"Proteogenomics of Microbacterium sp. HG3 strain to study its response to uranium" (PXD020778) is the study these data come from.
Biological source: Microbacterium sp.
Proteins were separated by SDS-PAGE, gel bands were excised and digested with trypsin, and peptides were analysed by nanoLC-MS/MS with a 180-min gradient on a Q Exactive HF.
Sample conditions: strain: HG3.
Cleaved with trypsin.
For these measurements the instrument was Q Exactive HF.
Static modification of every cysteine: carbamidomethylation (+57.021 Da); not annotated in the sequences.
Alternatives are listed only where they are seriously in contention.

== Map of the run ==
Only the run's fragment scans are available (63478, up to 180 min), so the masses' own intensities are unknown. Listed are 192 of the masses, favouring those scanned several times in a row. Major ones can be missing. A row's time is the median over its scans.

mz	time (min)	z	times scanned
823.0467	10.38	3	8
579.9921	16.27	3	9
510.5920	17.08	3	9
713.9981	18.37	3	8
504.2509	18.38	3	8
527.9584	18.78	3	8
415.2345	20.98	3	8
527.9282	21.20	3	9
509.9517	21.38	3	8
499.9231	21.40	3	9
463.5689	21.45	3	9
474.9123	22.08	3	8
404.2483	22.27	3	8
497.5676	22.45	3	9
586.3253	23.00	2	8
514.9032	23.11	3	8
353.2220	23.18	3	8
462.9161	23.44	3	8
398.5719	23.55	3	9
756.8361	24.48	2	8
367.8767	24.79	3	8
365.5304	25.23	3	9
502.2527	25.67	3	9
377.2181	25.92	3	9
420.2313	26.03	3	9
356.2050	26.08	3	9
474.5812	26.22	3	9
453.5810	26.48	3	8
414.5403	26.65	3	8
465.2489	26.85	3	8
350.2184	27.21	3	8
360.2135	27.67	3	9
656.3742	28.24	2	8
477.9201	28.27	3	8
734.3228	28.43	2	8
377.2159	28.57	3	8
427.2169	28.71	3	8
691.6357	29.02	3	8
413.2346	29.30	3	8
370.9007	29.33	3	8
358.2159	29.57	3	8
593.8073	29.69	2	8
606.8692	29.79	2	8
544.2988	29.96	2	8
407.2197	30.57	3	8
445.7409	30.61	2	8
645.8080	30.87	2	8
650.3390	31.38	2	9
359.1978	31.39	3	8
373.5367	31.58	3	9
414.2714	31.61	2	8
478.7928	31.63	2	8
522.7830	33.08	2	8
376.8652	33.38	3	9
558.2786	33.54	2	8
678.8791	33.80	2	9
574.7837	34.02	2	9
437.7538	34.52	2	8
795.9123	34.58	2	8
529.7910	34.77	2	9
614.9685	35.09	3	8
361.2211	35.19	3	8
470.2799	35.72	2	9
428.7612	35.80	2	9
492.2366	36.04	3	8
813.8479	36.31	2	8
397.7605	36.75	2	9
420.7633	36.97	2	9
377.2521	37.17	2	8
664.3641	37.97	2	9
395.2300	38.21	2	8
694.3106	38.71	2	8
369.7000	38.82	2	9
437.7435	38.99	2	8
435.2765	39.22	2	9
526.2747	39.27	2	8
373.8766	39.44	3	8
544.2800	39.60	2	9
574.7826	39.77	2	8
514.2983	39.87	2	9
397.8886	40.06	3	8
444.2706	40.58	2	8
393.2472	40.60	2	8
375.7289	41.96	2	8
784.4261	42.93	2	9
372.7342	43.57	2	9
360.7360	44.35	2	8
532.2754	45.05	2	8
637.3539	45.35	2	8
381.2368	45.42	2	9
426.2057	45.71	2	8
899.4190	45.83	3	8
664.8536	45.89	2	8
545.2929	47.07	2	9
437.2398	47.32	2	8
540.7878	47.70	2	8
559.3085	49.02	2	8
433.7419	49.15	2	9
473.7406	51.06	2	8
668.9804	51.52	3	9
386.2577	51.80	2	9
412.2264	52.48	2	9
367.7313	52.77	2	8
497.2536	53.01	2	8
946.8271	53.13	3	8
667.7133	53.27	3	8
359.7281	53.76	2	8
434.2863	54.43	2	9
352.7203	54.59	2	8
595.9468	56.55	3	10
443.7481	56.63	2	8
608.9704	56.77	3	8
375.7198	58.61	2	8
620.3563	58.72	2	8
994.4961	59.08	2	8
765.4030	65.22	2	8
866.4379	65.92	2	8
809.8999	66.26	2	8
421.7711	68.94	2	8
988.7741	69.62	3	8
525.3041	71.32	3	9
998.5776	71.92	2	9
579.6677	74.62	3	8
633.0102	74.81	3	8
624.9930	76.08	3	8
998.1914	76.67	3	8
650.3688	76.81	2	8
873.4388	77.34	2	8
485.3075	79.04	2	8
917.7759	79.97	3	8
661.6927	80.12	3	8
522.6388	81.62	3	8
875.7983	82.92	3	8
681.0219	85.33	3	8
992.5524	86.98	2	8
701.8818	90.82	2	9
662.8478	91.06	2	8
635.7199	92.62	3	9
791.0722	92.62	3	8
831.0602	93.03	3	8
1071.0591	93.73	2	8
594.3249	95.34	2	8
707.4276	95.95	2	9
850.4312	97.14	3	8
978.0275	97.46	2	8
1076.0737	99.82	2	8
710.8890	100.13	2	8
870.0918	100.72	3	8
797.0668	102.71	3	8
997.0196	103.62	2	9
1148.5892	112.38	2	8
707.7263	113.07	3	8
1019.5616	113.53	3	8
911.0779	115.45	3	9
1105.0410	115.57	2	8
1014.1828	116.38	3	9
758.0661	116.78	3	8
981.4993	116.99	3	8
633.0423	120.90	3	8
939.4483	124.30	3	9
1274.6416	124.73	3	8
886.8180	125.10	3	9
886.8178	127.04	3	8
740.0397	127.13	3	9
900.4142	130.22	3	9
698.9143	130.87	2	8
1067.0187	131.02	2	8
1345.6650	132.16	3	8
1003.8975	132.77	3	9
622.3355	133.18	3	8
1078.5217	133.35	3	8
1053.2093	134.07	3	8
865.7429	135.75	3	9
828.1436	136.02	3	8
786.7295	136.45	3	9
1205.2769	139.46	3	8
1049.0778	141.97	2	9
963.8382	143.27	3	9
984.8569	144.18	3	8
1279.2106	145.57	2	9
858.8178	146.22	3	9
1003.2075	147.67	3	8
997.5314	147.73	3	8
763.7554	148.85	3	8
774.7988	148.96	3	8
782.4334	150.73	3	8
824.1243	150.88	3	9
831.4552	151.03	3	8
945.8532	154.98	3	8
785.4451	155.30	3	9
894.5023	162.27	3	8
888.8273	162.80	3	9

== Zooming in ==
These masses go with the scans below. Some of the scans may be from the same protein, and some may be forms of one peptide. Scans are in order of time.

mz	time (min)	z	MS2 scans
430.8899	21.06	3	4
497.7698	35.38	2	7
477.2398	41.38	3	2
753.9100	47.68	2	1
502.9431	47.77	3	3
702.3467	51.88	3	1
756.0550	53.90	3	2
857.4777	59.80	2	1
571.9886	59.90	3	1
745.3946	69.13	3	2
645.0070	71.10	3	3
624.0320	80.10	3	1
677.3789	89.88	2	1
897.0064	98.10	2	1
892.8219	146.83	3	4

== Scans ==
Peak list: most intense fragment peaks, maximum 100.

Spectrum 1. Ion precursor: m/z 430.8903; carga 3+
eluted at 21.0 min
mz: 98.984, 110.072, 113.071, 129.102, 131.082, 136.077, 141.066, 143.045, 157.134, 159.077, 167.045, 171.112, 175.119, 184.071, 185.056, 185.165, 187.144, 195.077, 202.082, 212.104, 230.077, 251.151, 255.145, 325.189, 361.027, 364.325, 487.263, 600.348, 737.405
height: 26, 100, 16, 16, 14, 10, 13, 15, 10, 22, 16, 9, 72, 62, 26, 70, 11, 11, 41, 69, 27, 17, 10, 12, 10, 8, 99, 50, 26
Assignments: 175.119 -> y(1), 487.263 -> y(5), 600.348 -> y(6), 737.405 -> y(7), 230.077 -> b(2), 255.145 -> y(2)-NH3, 202.082 -> a(2), 131.082 -> internal AS-CO, 141.066 -> internal AS-H2O, 159.077 -> internal AS, 171.112 -> internal LG, 212.104 -> internal PN, 251.151 -> internal LH, 325.189 -> internal PNL, 110.072 -> immonium H
Suggested sequence: NDPNLHLGASPR, 0.90

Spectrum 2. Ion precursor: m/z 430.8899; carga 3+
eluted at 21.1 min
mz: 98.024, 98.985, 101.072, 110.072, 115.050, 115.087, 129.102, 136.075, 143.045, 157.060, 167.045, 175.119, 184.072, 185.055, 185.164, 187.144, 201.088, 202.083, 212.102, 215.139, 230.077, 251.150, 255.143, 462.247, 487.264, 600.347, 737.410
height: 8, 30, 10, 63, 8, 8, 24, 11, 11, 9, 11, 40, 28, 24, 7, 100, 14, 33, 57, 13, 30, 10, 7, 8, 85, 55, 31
The same precursor as scan 1 and at about the same time. The peaks in common include scan 1's b(2), y(1), y(5), y(6) and y(7).
Assignments: 175.119 -> y(1), 487.264 -> y(5), 600.347 -> y(6), 737.410 -> y(7), 230.077 -> b(2), 255.143 -> y(2)-NH3, 202.083 -> a(2), 212.102 -> internal PN, 251.150 -> internal LH, 462.247 -> internal PNLH, 110.072 -> immonium H
Suggested sequence: NDPNLHLGASPR, 0.90

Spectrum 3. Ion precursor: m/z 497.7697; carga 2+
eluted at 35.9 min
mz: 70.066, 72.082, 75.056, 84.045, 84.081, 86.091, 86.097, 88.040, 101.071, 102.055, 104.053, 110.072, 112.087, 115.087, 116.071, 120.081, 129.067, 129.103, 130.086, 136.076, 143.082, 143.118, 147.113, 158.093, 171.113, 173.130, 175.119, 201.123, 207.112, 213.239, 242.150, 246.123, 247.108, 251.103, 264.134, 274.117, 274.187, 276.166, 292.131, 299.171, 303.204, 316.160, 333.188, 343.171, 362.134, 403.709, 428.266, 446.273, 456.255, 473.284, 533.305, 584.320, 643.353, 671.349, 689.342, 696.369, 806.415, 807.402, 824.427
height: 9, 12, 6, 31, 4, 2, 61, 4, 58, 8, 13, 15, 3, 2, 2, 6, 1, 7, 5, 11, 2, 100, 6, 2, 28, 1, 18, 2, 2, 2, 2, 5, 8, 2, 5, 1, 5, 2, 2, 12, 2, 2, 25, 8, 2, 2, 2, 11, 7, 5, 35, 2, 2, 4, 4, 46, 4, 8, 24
Assignments: 175.119 -> y(1), 276.166 -> y(2), 333.188 -> y(3), 446.273 -> y(4), 533.305 -> y(5), 696.369 -> y(6), 824.427 -> y(7), 171.113 -> b(2), 299.171 -> b(3), 158.093 -> y(1)-NH3, 316.160 -> y(3)-NH3, 428.266 -> y(4)-H2O, 806.415 -> y(7)-H2O, 807.402 -> y(7)-NH3, 403.709 -> y(7)-H2O 2+, 143.118 -> a(2), 173.130 -> internal SL-CO, 201.123 -> internal SL, 242.150 -> internal IQ, 251.103 -> internal YS, 264.134 -> internal QY-CO, 292.131 -> internal QY, 84.045 -> immonium Q-NH3, 86.097 -> immonium L/I, 101.071 -> immonium Q, 112.087 -> immonium R-NH3, 136.076 -> immonium Y
Suggested sequence: GIQYSLGTR, 0.99

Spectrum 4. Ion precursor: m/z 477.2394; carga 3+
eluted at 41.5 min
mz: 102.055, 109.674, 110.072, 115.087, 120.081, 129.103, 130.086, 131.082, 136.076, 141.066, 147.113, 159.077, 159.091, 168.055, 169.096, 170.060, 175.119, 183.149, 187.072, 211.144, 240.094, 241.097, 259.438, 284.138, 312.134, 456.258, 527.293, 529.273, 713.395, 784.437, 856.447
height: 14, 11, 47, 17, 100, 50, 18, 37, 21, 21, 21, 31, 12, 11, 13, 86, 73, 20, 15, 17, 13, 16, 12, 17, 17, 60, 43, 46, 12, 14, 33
Assignments: 175.119 -> y(1), 456.258 -> y(4), 527.293 -> y(5), 713.395 -> y(7), 159.077 -> b(2), 141.066 -> b(2)-H2O, 131.082 -> a(2), 169.096 -> internal PA, 187.072 -> internal AD, 120.081 -> immonium F
Suggested sequence: SAFGPAADSVAPSPR, 0.90

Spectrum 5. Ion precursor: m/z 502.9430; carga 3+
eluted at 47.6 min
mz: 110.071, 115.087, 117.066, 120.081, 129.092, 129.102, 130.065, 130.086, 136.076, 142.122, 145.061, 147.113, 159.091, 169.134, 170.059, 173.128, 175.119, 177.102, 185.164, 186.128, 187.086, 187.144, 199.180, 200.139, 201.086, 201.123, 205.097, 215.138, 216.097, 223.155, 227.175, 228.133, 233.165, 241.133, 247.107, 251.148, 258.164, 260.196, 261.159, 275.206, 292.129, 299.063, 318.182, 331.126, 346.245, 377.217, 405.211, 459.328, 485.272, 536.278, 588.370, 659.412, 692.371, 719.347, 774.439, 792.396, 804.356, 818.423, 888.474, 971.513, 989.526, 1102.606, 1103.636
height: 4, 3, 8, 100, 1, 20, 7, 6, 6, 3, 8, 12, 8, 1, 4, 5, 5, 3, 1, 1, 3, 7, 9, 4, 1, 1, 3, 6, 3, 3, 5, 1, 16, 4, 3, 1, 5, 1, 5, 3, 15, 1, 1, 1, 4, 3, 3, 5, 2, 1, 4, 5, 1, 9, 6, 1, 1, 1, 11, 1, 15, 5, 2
Assignments: 147.113 -> y(1), 275.206 -> y(2), 346.245 -> y(3), 459.328 -> y(4), 588.370 -> y(5), 659.412 -> y(6), 774.439 -> y(7), 888.474 -> y(8), 989.526 -> y(9), 1102.606 -> y(10), 145.061 -> b(2), 292.129 -> b(3), 405.211 -> b(4), 129.102 -> y(1)-H2O, 130.086 -> y(1)-NH3, 971.513 -> y(9)-H2O, 117.066 -> a(2), 377.217 -> a(4), 177.102 -> internal GF-CO, 187.144 -> internal LT-CO, 199.180 -> internal IL-CO, 200.139 -> internal AK, 201.086 -> internal AE, 205.097 -> internal GF, 215.138 -> internal LT, 216.097 -> internal TN, 227.175 -> internal IL, 233.165 -> internal FI-CO, 261.159 -> internal FI, 318.182 -> internal GFI, 331.126 -> internal TND, 120.081 -> immonium F
Suggested sequence: SGFILTNDAELAKK, 0.99

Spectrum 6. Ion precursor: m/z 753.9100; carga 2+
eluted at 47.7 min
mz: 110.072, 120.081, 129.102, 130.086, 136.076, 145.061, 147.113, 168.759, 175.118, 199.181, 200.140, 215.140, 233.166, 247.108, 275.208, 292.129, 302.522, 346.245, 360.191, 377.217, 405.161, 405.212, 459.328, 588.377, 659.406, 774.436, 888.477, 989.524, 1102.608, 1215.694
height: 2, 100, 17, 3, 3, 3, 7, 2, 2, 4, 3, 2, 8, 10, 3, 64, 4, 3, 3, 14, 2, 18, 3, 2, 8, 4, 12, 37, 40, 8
The same neutral mass as scan 5, at another charge and at about the same time. Shared peaks include scan 5's y(3), y(4), y(5), y(6), y(7), y(8), y(9) and y(10).
Assignments: 147.113 -> y(1), 275.208 -> y(2), 346.245 -> y(3), 459.328 -> y(4), 588.377 -> y(5), 659.406 -> y(6), 774.436 -> y(7), 888.477 -> y(8), 989.524 -> y(9), 1102.608 -> y(10), 1215.694 -> y(11), 145.061 -> b(2), 292.129 -> b(3), 405.212 -> b(4), 129.102 -> y(1)-H2O, 130.086 -> y(1)-NH3, 377.217 -> a(4), 200.140 -> internal AK, 215.140 -> internal LT, 120.081 -> immonium F
Suggested sequence: SGFILTNDAELAKK, 0.99

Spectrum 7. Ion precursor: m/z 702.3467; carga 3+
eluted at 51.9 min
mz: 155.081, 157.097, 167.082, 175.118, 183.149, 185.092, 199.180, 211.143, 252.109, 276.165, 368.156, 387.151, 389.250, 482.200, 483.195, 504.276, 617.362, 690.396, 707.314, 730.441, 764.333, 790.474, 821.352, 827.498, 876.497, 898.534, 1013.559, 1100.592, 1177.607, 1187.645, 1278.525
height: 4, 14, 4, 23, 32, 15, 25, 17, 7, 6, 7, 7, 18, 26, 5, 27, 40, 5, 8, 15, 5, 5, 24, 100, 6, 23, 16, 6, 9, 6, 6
Assignments: 175.118 -> y(1), 276.165 -> y(2), 389.250 -> y(3), 504.276 -> y(4), 617.362 -> y(5), 730.441 -> y(6), 827.498 -> y(7), 898.534 -> y(8), 1013.559 -> y(9), 1100.592 -> y(10), 368.156 -> b(3), 482.200 -> b(4), 707.314 -> b(6), 764.333 -> b(7), 821.352 -> b(8), 1278.525 -> b(13), 155.081 -> internal GP, 157.097 -> internal PS-CO, 167.082 -> internal PS-H2O, 183.149 -> internal PL-CO, 185.092 -> internal PS, 211.143 -> internal PL, 252.109 -> internal HN, 387.151 -> internal PSSD
Suggested sequence: TEHNPQGGPSSDAPLLDITR, 0.99

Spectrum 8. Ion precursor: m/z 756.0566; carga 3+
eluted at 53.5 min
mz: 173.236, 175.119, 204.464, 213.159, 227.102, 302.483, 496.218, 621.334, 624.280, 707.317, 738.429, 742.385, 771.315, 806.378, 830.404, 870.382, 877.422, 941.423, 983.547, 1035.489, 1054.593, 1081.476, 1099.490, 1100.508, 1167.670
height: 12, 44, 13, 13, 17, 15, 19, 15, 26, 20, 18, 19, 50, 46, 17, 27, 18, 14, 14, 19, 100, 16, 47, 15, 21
Assignments: 175.119 -> y(1), 496.218 -> y(4), 624.280 -> y(5), 771.315 -> y(6), 870.382 -> y(7), 941.423 -> y(8), 1099.490 -> y(10), 983.547 -> b(11), 1054.593 -> b(12), 1167.670 -> b(13), 707.317 -> y(6)-CH4SO, 806.378 -> y(7)-CH4SO, 877.422 -> y(8)-CH4SO, 1035.489 -> y(10)-CH4SO, 1081.476 -> y(10)-H2O
Suggested sequence: KPTGIIGASTGAIGTAVM(+15.99)QSSM(+15.99)R, 0.90

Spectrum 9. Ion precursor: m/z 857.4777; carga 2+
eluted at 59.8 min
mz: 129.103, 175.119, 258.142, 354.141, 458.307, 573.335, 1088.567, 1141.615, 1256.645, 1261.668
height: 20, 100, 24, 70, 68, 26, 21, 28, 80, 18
Assignments: 175.119 -> y(1), 458.307 -> y(4), 573.335 -> y(5), 1088.567 -> y(10), 258.142 -> b(3), 1141.615 -> b(11), 1256.645 -> b(12)
Suggested sequence: SAVIVRGETIDDVLAR, 0.90
Protein: Diaminopimelate decarboxylase (lysA, A0AAD3X6Q1, Microbacterium maritypicum)

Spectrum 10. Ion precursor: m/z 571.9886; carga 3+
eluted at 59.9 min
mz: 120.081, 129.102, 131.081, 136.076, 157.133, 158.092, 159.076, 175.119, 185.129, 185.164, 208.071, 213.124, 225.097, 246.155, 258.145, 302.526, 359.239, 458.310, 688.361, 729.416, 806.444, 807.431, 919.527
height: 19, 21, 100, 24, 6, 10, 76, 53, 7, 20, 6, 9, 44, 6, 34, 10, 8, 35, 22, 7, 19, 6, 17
Same neutral mass as scan 9, in a different charge state and at about the same time. Shared peaks include scan 9's b(3), y(1) and y(4).
Assignments: 175.119 -> y(1), 246.155 -> y(2), 359.239 -> y(3), 458.310 -> y(4), 688.361 -> y(6), 159.076 -> b(2), 258.145 -> b(3), 158.092 -> y(1)-NH3, 131.081 -> a(2), 157.133 -> internal LA-CO, 185.129 -> internal LA
Suggested sequence: SAVIVRGETIDDVLAR, 0.90
Protein: Diaminopimelate decarboxylase (lysA, A0AAD3X6Q1, Microbacterium maritypicum)

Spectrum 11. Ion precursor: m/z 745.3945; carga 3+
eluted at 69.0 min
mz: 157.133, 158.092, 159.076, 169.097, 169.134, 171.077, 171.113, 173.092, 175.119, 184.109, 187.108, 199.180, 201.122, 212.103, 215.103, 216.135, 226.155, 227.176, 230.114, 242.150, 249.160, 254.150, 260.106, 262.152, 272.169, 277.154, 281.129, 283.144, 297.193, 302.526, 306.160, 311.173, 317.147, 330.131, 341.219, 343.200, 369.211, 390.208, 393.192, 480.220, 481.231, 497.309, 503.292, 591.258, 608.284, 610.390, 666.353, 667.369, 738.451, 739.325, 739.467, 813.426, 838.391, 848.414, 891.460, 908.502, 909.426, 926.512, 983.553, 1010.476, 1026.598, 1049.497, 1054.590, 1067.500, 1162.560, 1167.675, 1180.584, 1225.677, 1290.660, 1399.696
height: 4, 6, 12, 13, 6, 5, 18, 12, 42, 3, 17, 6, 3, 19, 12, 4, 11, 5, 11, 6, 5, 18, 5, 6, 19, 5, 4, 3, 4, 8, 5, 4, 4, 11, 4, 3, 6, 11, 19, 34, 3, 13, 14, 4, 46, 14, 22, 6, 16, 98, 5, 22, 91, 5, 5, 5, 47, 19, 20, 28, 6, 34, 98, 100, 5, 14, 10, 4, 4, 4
Compared with scan 8, the neutral mass is about 31.99 Da lighter. Recurring here: that scan's b(11), b(12), b(13) and y(1). Moved by the same mass: scan 8's y(6) to 739.325, y(7) to 838.391, y(8) to 909.426, y(10) to 1067.500.
Assignments: 175.119 -> y(1), 306.160 -> y(2), 393.192 -> y(3), 480.220 -> y(4), 608.284 -> y(5), 739.325 -> y(6), 838.391 -> y(7), 909.426 -> y(8), 1010.476 -> y(9), 1067.500 -> y(10), 1180.584 -> y(11), 226.155 -> b(2), 497.309 -> b(5), 249.160 -> b(5) 2+, 610.390 -> b(6), 738.451 -> b(8), 983.553 -> b(11), 1054.590 -> b(12), 1167.675 -> b(13), 158.092 -> y(1)-NH3, 591.258 -> y(5)-NH3, 1049.497 -> y(10)-H2O, 1026.598 -> a(12), 159.076 -> internal TG, 171.113 -> internal GI, 173.092 -> internal TA, 199.180 -> internal II-CO, 212.103 -> internal TGA-H2O, 227.176 -> internal II, 230.114 -> internal TGA, 242.150 -> internal IGA, 260.106 -> internal MQ, 317.147 -> internal GAST, 341.219 -> internal GIIG, 343.200 -> internal TGAI, 369.211 -> internal PTGI
Suggested sequence: KPTGIIGASTGAIGTAVMQSSMR, 0.99

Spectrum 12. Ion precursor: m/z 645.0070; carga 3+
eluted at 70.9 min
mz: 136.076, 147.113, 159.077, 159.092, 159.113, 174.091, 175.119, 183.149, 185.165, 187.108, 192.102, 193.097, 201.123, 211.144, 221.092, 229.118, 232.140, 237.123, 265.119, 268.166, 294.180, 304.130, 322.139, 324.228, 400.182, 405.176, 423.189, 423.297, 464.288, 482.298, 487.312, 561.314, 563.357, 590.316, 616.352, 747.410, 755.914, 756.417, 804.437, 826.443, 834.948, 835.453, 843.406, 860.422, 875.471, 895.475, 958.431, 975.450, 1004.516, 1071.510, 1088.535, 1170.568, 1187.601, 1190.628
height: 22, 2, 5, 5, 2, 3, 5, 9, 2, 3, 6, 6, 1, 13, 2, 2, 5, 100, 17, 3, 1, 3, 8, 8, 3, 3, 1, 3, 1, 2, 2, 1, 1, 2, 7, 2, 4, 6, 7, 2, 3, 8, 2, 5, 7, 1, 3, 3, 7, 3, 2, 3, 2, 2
Assignments: 175.119 -> y(1), 232.140 -> y(2), 487.312 -> y(4), 616.352 -> y(5), 860.422 -> y(7), 975.450 -> y(8), 1088.535 -> y(9), 1187.601 -> y(10), 755.914 -> y(13) 2+, 834.948 -> y(15) 2+, 265.119 -> b(2), 322.139 -> b(3), 423.189 -> b(4), 958.431 -> y(8)-NH3, 1071.510 -> y(9)-NH3, 1170.568 -> y(10)-NH3, 826.443 -> y(15)-NH3 2+, 304.130 -> b(3)-H2O, 405.176 -> b(4)-H2O, 237.123 -> a(2), 159.077 -> internal GT, 183.149 -> internal PL-CO, 193.097 -> internal YG-CO, 201.123 -> internal LD-CO, 211.144 -> internal PL, 221.092 -> internal YG, 229.118 -> internal LD, 324.228 -> internal PLL, 423.297 -> internal PLLV, 136.076 -> immonium Y, 756.417 -> y(13) 2+ 13C
Suggested sequence: TYGTPLLVLDEDEVRGR, 0.99
Protein: Diaminopimelate decarboxylase (lysA, A0AAD3X6Q1, Microbacterium maritypicum)

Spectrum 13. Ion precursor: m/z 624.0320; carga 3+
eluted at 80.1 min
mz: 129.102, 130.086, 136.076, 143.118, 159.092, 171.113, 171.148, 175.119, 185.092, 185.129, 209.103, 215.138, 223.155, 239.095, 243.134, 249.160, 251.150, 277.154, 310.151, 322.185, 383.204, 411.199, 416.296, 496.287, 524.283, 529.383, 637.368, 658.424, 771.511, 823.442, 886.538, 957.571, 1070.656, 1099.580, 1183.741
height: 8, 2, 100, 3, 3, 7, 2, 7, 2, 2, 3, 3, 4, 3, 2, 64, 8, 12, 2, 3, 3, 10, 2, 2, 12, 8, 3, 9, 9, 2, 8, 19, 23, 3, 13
Assignments: 416.296 -> y(3), 529.383 -> y(4), 658.424 -> y(5), 771.511 -> y(6), 886.538 -> y(7), 957.571 -> y(8), 1070.656 -> y(9), 1183.741 -> y(10), 277.154 -> b(2), 1099.580 -> b(10), 129.102 -> y(1)-H2O, 130.086 -> y(1)-NH3, 249.160 -> a(2), 185.129 -> internal IA, 209.103 -> internal AH, 215.138 -> internal IT, 223.155 -> internal HL-CO, 243.134 -> internal IE, 251.150 -> internal HL, 310.151 -> internal TAH, 322.185 -> internal AHL, 411.199 -> internal TTAH, 136.076 -> immonium Y
Suggested sequence: YITTAHLIADIELLRK, 0.99

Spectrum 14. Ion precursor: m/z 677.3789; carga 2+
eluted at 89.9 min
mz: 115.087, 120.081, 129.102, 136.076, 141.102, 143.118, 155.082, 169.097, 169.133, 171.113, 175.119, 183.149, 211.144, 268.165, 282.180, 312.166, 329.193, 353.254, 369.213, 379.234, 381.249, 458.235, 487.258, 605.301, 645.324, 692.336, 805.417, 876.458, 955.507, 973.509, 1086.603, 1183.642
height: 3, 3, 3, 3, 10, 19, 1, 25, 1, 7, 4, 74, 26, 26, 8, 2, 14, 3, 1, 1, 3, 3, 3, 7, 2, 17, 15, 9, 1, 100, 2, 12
Assignments: 175.119 -> y(1), 329.193 -> y(3), 458.235 -> y(4), 605.301 -> y(5), 692.336 -> y(6), 805.417 -> y(7), 876.458 -> y(8), 973.509 -> y(9), 487.258 -> y(9) 2+, 1086.603 -> y(10), 1183.642 -> y(11), 171.113 -> b(2), 268.165 -> b(3), 381.249 -> b(4), 312.166 -> y(3)-NH3, 955.507 -> y(9)-H2O, 143.118 -> a(2), 353.254 -> a(4), 141.102 -> internal PA-CO, 155.082 -> internal PG, 169.097 -> internal PA, 183.149 -> internal IP-CO, 211.144 -> internal IP, 282.180 -> internal IPA, 369.213 -> internal PALS, 379.234 -> internal PIPA, 645.324 -> internal PALSFE, 120.081 -> immonium F
Suggested sequence: GIPIPALSFEPGR, 0.75 / GIPLPALSFEPGR, 0.25
Leucine and isoleucine cannot be told apart here.
Protein: Diaminopimelate decarboxylase (lysA, A0AAD3X6Q1, Microbacterium maritypicum)

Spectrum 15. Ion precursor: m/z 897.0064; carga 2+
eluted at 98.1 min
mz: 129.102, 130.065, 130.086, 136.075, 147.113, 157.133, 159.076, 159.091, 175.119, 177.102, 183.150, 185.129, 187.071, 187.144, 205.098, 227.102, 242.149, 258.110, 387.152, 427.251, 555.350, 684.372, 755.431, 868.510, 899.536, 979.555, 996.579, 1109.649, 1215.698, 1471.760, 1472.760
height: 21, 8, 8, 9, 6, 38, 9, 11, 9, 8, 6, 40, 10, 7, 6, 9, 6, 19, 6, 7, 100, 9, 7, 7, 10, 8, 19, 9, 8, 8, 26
Assignments: 147.113 -> y(1), 555.350 -> y(5), 755.431 -> y(7), 868.510 -> y(8), 996.579 -> y(9), 1109.649 -> y(10), 185.129 -> b(2), 129.102 -> y(1)-H2O, 130.086 -> y(1)-NH3, 979.555 -> y(9)-NH3, 157.133 -> a(2), 227.102 -> internal EP, 242.149 -> internal IQ, 387.152 -> internal VDGD
Suggested sequence: AIVDGDLIQLAEPPTLK, 0.90

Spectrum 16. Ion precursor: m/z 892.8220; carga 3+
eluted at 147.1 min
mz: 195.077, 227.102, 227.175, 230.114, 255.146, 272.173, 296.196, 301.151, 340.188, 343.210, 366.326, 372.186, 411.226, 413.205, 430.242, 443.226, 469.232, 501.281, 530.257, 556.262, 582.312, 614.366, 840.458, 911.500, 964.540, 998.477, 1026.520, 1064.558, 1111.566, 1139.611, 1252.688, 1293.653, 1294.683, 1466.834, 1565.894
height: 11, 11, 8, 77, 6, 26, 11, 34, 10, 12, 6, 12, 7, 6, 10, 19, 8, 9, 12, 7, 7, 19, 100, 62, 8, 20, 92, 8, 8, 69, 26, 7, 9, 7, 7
Assignments: 272.173 -> y(2), 343.210 -> y(3), 430.242 -> y(4), 501.281 -> y(5), 614.366 -> y(6), 840.458 -> y(8), 911.500 -> y(9), 1026.520 -> y(10), 1139.611 -> y(11), 1252.688 -> y(12), 1466.834 -> y(14), 1565.894 -> y(15), 230.114 -> b(2), 301.151 -> b(3), 372.186 -> b(4), 443.226 -> b(5), 530.257 -> b(6), 998.477 -> b(10), 1111.566 -> b(11), 255.146 -> y(2)-NH3, 227.102 -> internal PE, 227.175 -> internal LL, 340.188 -> internal PEI, 411.226 -> internal APEI, 469.232 -> internal PEIE, 582.312 -> internal PEIEI
Suggested sequence: TQAAASPEIEIVTLLLDAPEIASAPR, 0.99

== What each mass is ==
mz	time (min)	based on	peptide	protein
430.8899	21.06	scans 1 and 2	NDPNLHLGASPR	-
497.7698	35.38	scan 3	GIQYSLGTR	-
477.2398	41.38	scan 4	SAFGPAADSVAPSPR	-
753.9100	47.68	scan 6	SGFILTNDAELAKK	-
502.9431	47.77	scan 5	SGFILTNDAELAKK	-
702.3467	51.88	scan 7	TEHNPQGGPSSDAPLLDITR	-
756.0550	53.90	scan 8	KPTGIIGASTGAIGTAVM(+15.99)QSSM(+15.99)R	-
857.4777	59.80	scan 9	SAVIVRGETIDDVLAR	lysA
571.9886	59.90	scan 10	SAVIVRGETIDDVLAR	lysA
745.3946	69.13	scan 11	KPTGIIGASTGAIGTAVMQSSMR	-
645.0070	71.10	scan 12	TYGTPLLVLDEDEVRGR	lysA
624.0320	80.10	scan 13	YITTAHLIADIELLRK	-
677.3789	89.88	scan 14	GIPIPALSFEPGR (I or L uncertain)	lysA
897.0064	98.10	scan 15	AIVDGDLIQLAEPPTLK	-
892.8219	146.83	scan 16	TQAAASPEIEIVTLLLDAPEIASAPR	-

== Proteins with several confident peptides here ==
- Scans 9, 10, 12 and 14: 3 peptides of Diaminopimelate decarboxylase (lysA, A0AAD3X6Q1, Microbacterium maritypicum). These scans cover residues 52-68, 305-317 and 443-458 of its 472 residues.